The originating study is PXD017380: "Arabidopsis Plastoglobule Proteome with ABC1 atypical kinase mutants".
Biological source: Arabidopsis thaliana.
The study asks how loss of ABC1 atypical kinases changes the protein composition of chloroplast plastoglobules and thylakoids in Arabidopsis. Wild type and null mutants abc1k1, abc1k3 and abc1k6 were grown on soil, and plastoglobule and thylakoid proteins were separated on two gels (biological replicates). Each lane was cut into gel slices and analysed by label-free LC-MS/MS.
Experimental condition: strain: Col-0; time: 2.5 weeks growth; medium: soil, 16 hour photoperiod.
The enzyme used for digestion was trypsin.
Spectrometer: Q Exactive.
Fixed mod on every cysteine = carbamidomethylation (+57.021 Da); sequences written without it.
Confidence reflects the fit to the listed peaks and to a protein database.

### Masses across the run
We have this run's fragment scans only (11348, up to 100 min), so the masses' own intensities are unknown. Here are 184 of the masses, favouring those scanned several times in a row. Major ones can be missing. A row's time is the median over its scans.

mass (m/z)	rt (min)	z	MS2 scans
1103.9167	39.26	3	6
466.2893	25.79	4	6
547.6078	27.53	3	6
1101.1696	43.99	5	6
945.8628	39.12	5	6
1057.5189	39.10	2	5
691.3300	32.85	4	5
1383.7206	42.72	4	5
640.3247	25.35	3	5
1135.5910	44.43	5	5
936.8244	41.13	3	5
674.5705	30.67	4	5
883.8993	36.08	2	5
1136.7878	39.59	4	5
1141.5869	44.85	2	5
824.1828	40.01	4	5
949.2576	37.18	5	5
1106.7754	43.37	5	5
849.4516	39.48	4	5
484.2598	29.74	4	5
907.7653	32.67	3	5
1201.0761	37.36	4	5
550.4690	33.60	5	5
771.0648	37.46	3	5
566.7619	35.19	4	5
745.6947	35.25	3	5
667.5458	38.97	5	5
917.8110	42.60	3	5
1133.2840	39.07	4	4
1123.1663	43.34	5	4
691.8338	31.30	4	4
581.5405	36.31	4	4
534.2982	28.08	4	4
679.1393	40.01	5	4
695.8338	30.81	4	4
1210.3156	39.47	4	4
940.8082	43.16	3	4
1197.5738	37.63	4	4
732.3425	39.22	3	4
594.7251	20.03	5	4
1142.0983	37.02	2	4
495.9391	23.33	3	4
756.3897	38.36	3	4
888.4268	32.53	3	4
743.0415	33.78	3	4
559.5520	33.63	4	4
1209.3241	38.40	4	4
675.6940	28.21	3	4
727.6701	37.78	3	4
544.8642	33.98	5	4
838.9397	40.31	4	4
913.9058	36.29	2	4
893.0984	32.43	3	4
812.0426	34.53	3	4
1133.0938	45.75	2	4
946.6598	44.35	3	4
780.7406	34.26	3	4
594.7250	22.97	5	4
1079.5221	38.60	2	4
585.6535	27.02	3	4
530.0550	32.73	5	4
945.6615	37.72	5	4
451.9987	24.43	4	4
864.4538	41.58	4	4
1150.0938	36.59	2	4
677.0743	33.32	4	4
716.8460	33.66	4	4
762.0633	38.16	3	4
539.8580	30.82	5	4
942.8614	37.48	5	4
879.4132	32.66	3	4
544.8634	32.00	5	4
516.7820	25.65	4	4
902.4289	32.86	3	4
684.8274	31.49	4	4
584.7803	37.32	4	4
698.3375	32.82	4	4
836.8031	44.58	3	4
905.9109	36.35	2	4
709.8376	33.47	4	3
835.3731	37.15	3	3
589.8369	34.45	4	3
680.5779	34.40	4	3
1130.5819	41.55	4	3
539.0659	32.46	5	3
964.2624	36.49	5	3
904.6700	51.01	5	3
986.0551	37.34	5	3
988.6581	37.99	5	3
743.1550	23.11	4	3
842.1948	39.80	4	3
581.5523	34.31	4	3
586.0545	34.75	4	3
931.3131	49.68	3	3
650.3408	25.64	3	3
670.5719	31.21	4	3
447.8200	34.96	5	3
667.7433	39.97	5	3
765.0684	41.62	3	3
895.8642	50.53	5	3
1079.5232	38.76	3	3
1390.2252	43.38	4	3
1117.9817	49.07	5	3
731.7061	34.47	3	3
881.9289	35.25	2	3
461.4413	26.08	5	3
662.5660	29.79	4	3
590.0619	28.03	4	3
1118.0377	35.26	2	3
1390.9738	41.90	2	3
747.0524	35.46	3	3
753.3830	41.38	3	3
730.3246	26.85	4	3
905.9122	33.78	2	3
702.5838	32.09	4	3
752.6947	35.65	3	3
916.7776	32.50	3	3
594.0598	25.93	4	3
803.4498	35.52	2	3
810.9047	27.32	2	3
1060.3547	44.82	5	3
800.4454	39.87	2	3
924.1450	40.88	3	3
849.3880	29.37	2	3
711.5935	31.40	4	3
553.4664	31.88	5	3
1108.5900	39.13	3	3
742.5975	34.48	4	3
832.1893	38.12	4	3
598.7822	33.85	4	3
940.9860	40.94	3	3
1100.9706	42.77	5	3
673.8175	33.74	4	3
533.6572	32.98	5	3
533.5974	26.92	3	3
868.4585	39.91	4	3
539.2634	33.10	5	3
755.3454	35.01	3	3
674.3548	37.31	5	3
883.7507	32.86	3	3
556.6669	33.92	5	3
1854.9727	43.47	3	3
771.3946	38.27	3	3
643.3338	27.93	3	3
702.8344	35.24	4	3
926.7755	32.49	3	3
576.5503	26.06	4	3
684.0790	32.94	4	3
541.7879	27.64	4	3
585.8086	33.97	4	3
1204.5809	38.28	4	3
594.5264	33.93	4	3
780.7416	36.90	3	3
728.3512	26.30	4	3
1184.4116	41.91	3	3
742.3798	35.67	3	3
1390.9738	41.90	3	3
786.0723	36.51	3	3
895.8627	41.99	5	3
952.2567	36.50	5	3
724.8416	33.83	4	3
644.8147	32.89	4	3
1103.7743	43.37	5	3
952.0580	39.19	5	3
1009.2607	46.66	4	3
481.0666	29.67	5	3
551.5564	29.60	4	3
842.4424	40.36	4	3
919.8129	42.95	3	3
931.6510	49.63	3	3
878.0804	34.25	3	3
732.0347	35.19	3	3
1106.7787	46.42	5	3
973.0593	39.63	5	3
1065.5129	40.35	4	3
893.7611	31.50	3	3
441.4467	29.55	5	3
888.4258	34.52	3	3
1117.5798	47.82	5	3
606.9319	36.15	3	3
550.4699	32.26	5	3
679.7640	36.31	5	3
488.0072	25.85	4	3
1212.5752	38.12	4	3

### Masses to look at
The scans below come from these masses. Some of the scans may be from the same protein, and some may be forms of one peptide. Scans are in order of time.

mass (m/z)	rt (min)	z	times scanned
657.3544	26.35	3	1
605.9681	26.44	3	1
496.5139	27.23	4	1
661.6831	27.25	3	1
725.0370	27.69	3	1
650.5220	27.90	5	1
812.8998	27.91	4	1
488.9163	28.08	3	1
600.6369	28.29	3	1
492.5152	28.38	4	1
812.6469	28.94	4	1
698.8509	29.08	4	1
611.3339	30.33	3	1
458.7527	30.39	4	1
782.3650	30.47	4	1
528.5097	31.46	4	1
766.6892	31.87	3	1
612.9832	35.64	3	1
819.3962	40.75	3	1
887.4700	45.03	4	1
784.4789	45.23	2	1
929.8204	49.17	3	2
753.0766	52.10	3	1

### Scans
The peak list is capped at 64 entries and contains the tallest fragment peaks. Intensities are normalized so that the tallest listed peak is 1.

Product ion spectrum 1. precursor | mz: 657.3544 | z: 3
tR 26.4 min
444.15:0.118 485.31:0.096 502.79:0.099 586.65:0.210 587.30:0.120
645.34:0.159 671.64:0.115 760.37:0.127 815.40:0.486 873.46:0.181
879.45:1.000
Best candidate: VIKDENGNVKLDCPAIGK, 90%
Peak assignments:
- y5, 485.31
- y6, 645.34
- y7, 760.37
- y15^2+, 815.40
- y8, 873.46
- y16^2+, 879.45

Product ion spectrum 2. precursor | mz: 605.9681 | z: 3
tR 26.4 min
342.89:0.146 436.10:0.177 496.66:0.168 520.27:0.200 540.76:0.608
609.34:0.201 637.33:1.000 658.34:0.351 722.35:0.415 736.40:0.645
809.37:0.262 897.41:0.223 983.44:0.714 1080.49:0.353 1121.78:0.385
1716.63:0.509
Best candidate: THLADVVPSSSPTTM[Oxidation]EK, 90%
Peak assignments:
- b6, 637.33
- y6-64, 658.34
- y6, 722.35
- b7, 736.40
- y7, 809.37
- y9, 983.44
- y10, 1080.49

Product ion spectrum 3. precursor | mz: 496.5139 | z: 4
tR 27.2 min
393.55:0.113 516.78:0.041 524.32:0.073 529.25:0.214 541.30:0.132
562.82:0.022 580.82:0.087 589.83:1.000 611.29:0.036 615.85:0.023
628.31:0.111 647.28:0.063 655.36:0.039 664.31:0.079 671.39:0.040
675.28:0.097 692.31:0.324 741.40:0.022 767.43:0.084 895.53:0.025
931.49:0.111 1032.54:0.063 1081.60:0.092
Best candidate: IM[Oxidation]GPNYIPGEKKDLYTK, 90%
Peak assignments:
- y10^3+, 393.55
- y4, 524.32
- b5, 529.25
- y9^2+, 541.30
- y10-18^2+, 580.82
- y10^2+, 589.83
- b6-17, 675.28
- b6, 692.31
- b7-64, 741.40
- y6, 767.43
- y7, 895.53
- y9, 1081.60

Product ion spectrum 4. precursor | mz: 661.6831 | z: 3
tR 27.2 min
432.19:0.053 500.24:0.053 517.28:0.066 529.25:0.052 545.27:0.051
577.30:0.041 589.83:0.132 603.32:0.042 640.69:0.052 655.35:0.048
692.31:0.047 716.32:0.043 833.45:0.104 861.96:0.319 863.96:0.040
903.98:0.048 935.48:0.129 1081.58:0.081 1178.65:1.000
Same neutral mass as scan 3, in a different charge state and at about the same time. The peaks in common include scan 3's b5, b6, y9 and y10^2+.
Best candidate: IM[Oxidation]GPNYIPGEKKDLYTK, 90%
Peak assignments:
- int(GPNY), 432.19
- b5, 529.25
- y10^2+, 589.83
- int(PGEKKD), 655.35
- b6, 692.31
- y14^2+, 833.45
- y15^2+, 861.96
- y16^2+, 935.48
- y9, 1081.58
- y10, 1178.65

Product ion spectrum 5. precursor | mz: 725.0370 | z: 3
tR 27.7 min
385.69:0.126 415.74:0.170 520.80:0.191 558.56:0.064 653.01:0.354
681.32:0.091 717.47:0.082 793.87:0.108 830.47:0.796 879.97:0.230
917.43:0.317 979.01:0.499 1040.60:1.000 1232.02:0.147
Best candidate: SEPTASASTTAEPLPTDKLEK, 60%
Peak assignments:
- y7^2+, 415.74
- y9^2+, 520.80
- y19^3+, 653.01
- y7, 830.47
- y17^2+, 879.97
- y19^2+, 979.01
- y9, 1040.60

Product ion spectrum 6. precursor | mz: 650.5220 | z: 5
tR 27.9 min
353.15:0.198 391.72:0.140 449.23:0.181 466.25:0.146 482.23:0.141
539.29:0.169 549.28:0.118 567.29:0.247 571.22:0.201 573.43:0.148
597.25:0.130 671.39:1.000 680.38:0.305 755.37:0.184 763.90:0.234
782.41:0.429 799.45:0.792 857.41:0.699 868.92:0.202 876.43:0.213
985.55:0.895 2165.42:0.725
Best candidate: TLQSHIPGDDADTEKNPEESVSVQGVDRPK, 60%
Peak assignments:
- y7-17^2+, 391.72
- b9-18^2+, 466.25
- b5-18, 549.28
- b5, 567.29
- y6, 671.39
- b6, 680.38
- b21^3+, 755.37
- y14^2+, 763.90
- y7-17, 782.41
- y7, 799.45
- y9, 985.55

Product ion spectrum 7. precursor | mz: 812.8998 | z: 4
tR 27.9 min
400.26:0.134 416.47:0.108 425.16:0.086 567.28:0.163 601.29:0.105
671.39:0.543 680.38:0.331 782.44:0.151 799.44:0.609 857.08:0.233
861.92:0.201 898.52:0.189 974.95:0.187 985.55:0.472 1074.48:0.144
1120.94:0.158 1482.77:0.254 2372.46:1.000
Best candidate: TLQSHIPGDDADTEKNPEESVSVQGVDRPK, 90%
Peak assignments:
- y3, 400.26
- y6, 671.39
- b6, 680.38
- y7, 799.44
- y24^3+, 857.08
- b16^2+, 861.92
- y8, 898.52
- b18^2+, 974.95
- y9, 985.55
- b20-17^2+, 1074.48

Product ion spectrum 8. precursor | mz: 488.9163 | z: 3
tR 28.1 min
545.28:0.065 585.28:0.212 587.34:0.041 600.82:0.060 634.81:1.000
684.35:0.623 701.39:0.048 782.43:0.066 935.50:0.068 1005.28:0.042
Best candidate: PVVSFRETVCDR, 90%
Peak assignments:
- y9^2+, 585.28
- y10^2+, 634.81
- y11^2+, 684.35

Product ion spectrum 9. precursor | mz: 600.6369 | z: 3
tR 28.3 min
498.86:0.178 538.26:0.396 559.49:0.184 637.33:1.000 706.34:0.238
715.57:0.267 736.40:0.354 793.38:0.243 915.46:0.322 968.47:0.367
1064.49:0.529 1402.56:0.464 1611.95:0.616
Against scan 2, this peptide measures about 15.99 Da lighter. Shared peaks include scan 2's b6 and b7. Moved by the same mass: scan 2's y6 to 706.34, y7 to 793.38, y10 to 1064.49.
Best candidate: THLADVVPSSSPTTMEK, 90%
Peak assignments:
- b5, 538.26
- b6, 637.33
- y6, 706.34
- b7, 736.40
- y7, 793.38
- y10, 1064.49

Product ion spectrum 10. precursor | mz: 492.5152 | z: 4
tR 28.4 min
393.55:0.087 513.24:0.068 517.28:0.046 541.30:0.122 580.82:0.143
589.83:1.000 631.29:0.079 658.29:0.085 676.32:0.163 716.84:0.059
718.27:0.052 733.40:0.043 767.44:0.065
Against scan 3, the neutral mass is about 15.99 Da lighter. Shared peaks include scan 3's y6, y9^2+, y10^2+ and y10^3+. Moved by the same mass: that scan's b5 to 513.24, b6 to 676.32.
Best candidate: IMGPNYIPGEKKDLYTK, 90%
Peak assignments:
- y10^3+, 393.55
- b5, 513.24
- y9^2+, 541.30
- y10-18^2+, 580.82
- y10^2+, 589.83
- b6-18, 658.29
- b6, 676.32
- y6, 767.44

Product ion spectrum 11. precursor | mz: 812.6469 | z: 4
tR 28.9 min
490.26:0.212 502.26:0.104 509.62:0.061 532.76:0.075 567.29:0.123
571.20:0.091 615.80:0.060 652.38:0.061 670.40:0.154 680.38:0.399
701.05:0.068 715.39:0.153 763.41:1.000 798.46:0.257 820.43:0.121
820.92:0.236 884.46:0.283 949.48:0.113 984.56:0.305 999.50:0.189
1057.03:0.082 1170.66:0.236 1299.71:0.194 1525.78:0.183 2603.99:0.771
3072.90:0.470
Best candidate: TLQSHIPGDDADTEQNPEESVSVQGVNRPK, 90%
Peak assignments:
- b10^2+, 532.76
- b5, 567.29
- int(PGDDAD), 571.20
- a6, 652.38
- y6, 670.40
- b6, 680.38
- y14^2+, 763.41
- y7, 798.46
- y15^2+, 820.43
- y16^2+, 884.46
- b9, 949.48
- y9, 984.56
- y18^2+, 999.50
- y19^2+, 1057.03
- y11, 1170.66
- y12, 1299.71
- y14, 1525.78

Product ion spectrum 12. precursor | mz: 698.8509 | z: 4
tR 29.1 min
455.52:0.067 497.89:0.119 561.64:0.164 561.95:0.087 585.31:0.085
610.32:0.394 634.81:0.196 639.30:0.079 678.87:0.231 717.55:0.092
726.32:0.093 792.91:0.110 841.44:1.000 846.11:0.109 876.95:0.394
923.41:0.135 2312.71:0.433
Best candidate: EQPHFSQSVAPDIHSSGSLSQEIRR, 90%
Peak assignments:
- y11^2+, 610.32
- b5, 639.30
- b6, 726.32
- y14^2+, 792.91
- y15^2+, 841.44
- y16^2+, 876.95
- b8-18, 923.41

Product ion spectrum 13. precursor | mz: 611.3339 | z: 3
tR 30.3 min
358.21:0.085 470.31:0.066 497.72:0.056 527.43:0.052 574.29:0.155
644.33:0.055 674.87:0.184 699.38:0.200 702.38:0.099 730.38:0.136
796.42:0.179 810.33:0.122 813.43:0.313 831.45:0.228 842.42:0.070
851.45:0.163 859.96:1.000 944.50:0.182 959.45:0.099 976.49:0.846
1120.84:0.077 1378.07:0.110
Best candidate: IGAIEFEKEIKSEGPGK, 90%
Peak assignments:
- y4, 358.21
- y6, 574.29
- y12^2+, 674.87
- y7, 702.38
- y13-18^2+, 730.38
- y15^2+, 831.45
- y16-17^2+, 851.45
- y16^2+, 859.96
- y9, 944.50

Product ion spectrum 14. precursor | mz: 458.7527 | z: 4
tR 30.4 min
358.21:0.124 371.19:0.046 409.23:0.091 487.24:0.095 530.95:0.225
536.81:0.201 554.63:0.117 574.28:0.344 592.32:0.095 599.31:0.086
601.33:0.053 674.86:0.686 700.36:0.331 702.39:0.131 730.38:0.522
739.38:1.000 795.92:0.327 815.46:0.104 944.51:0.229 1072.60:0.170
The same neutral mass as scan 13, at another charge and at about the same time. Shared peaks include scan 13's y4, y6, y7, y9 and y12^2+.
Best candidate: IGAIEFEKEIKSEGPGK, 99%
Peak assignments:
- y4, 358.21
- int(GAIE), 371.19
- y14^3+, 530.95
- y10^2+, 536.81
- y15^3+, 554.63
- y6, 574.28
- y11-18^2+, 592.32
- y11^2+, 601.33
- y12^2+, 674.86
- y7, 702.39
- y13-18^2+, 730.38
- y13^2+, 739.38
- y14^2+, 795.92
- y8, 815.46
- y9, 944.51
- y10, 1072.60

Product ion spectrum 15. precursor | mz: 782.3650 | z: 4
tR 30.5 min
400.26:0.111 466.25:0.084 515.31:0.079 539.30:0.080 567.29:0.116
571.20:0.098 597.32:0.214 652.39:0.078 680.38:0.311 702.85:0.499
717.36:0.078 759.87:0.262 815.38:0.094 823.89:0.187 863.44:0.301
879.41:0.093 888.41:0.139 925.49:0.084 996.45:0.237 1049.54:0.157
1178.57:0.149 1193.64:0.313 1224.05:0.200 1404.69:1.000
Best candidate: TLQSHIPGDDADTEQNPEESVSNFDRPK, 90%
Peak assignments:
- y3, 400.26
- a5, 539.30
- b5, 567.29
- int(PGDDAD), 571.20
- b6, 680.38
- y12^2+, 702.85
- y13^2+, 759.87
- y14-17^2+, 815.38
- y14^2+, 823.89
- y7, 863.44
- y15-18^2+, 879.41
- y15^2+, 888.41
- y17^2+, 996.45
- y9, 1049.54
- y10, 1178.57
- y22^2+, 1224.05
- y12, 1404.69

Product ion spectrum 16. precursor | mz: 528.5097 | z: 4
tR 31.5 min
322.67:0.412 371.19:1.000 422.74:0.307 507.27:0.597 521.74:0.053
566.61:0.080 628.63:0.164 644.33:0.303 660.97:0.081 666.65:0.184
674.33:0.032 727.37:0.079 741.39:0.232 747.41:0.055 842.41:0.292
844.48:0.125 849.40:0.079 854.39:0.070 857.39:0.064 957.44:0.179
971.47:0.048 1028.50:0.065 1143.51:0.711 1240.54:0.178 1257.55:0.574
Best candidate: LNWDDRAVVADDPHFQGR, 90%
Peak assignments:
- y5^2+, 322.67
- y6^2+, 371.19
- y4, 507.27
- y9^2+, 521.74
- y15^3+, 566.61
- y16^3+, 628.63
- y5, 644.33
- y17^3+, 666.65
- y6, 741.39
- y15^2+, 849.40
- b7-17, 854.39

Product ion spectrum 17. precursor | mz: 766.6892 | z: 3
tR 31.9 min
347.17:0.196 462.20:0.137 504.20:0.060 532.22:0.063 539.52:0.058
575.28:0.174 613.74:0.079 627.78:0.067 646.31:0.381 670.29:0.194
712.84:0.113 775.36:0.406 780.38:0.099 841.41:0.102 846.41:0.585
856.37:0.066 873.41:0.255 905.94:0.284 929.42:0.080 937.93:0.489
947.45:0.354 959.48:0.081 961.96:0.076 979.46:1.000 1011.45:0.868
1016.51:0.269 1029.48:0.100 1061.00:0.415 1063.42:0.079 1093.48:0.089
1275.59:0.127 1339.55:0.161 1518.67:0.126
Best candidate: LYM[Oxidation]EARPM[Oxidation]EEGLAEAIDDGR, 99%
Peak assignments:
- y3, 347.17
- y4, 462.20
- y5, 575.28
- y6, 646.31
- b11^2+, 670.29
- y7, 775.36
- b6, 780.38
- y16-64^2+, 841.41
- y8, 846.41
- y16^2+, 873.41
- y17-64^2+, 905.94
- y17-17^2+, 929.42
- y17^2+, 937.93
- y9, 959.48
- y18-64^2+, 979.46
- y18^2+, 1011.45
- y10, 1016.51
- b11, 1339.55
- y14, 1518.67

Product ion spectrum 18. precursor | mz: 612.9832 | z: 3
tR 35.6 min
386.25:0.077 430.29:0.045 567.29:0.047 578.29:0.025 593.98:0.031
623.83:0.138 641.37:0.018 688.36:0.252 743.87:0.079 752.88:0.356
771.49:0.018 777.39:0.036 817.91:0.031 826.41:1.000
Best candidate: GKFEELCSDLLDRVR, 99%
Peak assignments:
- y6^2+, 386.25
- y3, 430.29
- y9^2+, 567.29
- y14^3+, 593.98
- y10^2+, 623.83
- y5-17, 641.37
- y11^2+, 688.36
- y12-18^2+, 743.87
- y12^2+, 752.88
- y6, 771.49
- y13-17^2+, 817.91
- y13^2+, 826.41

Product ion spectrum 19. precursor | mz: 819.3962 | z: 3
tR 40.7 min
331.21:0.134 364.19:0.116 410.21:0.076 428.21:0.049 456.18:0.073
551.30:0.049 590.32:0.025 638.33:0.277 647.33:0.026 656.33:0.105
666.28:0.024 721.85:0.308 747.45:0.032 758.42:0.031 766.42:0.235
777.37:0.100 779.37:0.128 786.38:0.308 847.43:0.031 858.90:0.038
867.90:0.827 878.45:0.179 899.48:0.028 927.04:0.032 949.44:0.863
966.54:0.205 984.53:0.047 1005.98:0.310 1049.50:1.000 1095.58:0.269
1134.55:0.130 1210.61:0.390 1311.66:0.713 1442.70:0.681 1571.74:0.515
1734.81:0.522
Best candidate: STGISLYYEMTDESLKSFTGAR, 99%
Peak assignments:
- int(SLY), 364.19
- b5-18, 428.21
- int(YYE), 456.18
- y5, 551.30
- y6, 638.33
- y12-18^2+, 647.33
- y12^2+, 656.33
- y13^2+, 721.85
- y7, 766.42
- y14-18^2+, 777.37
- y14^2+, 786.38
- y15-18^2+, 858.90
- y15^2+, 867.90
- y16^2+, 949.44
- y9, 966.54
- y17^2+, 1005.98
- y18^2+, 1049.50
- y10, 1095.58
- y20^2+, 1134.55
- y11, 1210.61
- y12, 1311.66
- y13, 1442.70
- y14, 1571.74
- y15, 1734.81

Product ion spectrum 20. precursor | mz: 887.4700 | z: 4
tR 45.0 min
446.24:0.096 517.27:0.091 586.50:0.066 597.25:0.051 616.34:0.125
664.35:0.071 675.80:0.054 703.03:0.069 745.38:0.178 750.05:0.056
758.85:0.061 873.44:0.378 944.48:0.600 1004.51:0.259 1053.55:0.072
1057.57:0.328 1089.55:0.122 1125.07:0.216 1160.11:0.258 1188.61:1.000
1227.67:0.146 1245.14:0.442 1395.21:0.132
Best candidate: NMSVIAHVDHGKSTLTDSLVAAAGIIAQEVAGDVR at M+1, 80% / N[Deamidated]MSVIAHVDHGKSTLTDSLVAAAGIIAQEVAGDVR, 10%
Deamidation and a 13C precursor both add about 1 Da.
Peak assignments, taking the likeliest candidate:
- y5, 517.27
- y6, 616.34
- y7, 745.38
- b22^3+, 750.05
- y8, 873.44
- y9, 944.48
- b20^2+, 1053.55
- y10, 1057.57
- b23^2+, 1160.11
- b24^2+, 1188.61
- y12, 1227.67
- b25^2+, 1245.14

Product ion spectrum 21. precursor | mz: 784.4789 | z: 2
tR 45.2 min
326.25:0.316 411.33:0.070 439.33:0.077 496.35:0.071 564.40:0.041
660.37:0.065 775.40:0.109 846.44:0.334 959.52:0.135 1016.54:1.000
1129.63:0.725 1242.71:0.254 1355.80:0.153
Best candidate: LVLILGLADELAATR, 99%
Peak assignments:
- b3, 326.25
- b4, 439.33
- y6, 660.37
- y7, 775.40
- y8, 846.44
- y9, 959.52
- y10, 1016.54
- y11, 1129.63
- y12, 1242.71
- y13, 1355.80

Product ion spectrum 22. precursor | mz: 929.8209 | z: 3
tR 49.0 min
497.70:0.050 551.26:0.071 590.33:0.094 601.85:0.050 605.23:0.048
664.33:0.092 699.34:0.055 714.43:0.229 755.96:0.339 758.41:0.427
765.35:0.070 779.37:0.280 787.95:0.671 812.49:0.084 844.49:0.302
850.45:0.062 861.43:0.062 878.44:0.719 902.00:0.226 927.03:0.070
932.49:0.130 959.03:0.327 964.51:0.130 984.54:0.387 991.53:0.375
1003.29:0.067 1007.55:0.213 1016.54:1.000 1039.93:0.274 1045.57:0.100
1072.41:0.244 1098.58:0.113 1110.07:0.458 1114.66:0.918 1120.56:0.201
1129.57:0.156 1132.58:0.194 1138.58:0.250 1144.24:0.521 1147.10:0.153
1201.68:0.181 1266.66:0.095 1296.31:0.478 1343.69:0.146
Best candidate: no confident match

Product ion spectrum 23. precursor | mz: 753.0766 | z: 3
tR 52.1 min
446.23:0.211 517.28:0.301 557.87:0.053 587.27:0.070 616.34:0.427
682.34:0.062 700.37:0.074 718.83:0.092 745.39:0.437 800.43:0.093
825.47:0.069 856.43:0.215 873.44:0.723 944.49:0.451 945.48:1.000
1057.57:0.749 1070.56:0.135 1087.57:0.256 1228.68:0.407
Best candidate: STLTDSLVAAAGIIAQEVAGDVR, 90%
Peak assignments:
- y5, 517.28
- b6-18, 587.27
- y6, 616.34
- y7, 745.39
- y8, 873.44
- y9, 944.49
- y10, 1057.57
- b12, 1087.57

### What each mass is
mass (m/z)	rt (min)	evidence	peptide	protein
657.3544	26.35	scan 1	VIKDENGNVKLDCPAIGK	HSP70-7
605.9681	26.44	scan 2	THLADVVPSSSPTTM[Oxidation]EK	SYD
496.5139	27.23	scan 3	IM[Oxidation]GPNYIPGEKKDLYTK	LOS1
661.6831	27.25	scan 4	IM[Oxidation]GPNYIPGEKKDLYTK	LOS1
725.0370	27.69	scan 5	SEPTASASTTAEPLPTDKLEK (uncertain)	SYD, if the peptide is right
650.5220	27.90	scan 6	TLQSHIPGDDADTEKNPEESVSVQGVDRPK (uncertain)	SYD, if the peptide is right
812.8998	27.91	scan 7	TLQSHIPGDDADTEKNPEESVSVQGVDRPK	SYD
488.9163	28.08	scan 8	PVVSFRETVCDR	LOS1
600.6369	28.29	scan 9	THLADVVPSSSPTTMEK	SYD
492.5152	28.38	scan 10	IMGPNYIPGEKKDLYTK	LOS1
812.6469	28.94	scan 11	TLQSHIPGDDADTEQNPEESVSVQGVNRPK	SYD
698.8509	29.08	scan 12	EQPHFSQSVAPDIHSSGSLSQEIRR	SYD
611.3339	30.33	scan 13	IGAIEFEKEIKSEGPGK	phosphoglucomutase (alpha-D-glucose-1,6-bisphosphate-dependent) (A0A7G2DSK9)
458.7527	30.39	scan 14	IGAIEFEKEIKSEGPGK	phosphoglucomutase (alpha-D-glucose-1,6-bisphosphate-dependent) (A0A7G2DSK9)
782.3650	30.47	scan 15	TLQSHIPGDDADTEQNPEESVSNFDRPK	SYD
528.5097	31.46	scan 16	LNWDDRAVVADDPHFQGR	AMY3
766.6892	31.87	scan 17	LYM[Oxidation]EARPM[Oxidation]EEGLAEAIDDGR	LOS1
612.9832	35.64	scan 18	GKFEELCSDLLDRVR	HSP70-7
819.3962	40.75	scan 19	STGISLYYEMTDESLKSFTGAR	LOS1
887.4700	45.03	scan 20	NMSVIAHVDHGKSTLTDSLVAAAGIIAQEVAGDVR at M+1 (uncertain)	LOS1
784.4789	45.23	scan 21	LVLILGLADELAATR	phosphoglucomutase (alpha-D-glucose-1,6-bisphosphate-dependent) (A0A7G2DSK9)
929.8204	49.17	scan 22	unlabelled	-
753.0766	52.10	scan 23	STLTDSLVAAAGIIAQEVAGDVR	LOS1

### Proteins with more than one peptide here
- Scans 1 and 18: 2 peptides of Heat shock 70 kDa protein 7, chloroplastic (HSP70-7, Q9LTX9). These scans cover residues 167-184 and 374-388 of its 718 residues.
- Scans 2, 7, 9, 11, 12 and 15: 5 peptides of Chromatin structure-remodeling complex protein SYD (SYD, F4IHS2). These scans cover residues 1829-1853, 2296-2325, 2355-2384, 2414-2441 and 3117-3133 of its 3574 residues. Scans 5 and 6 may belong here too.
- Scans 3, 4, 8, 10, 17, 19, 20 and 23: 6 peptides of Elongation factor 2 (LOS1, Q9ASR1). These scans cover residues 21-55, 72-93, 411-427, 560-571 and 587-606 of its 843 residues.
- Scans 13, 14 and 21: 2 peptides of phosphoglucomutase (alpha-D-glucose-1,6-bisphosphate-dependent) (AT9943_LOCUS2029, A0A7G2DSK9). These scans cover residues 398-414 and 430-444 of its 1433 residues.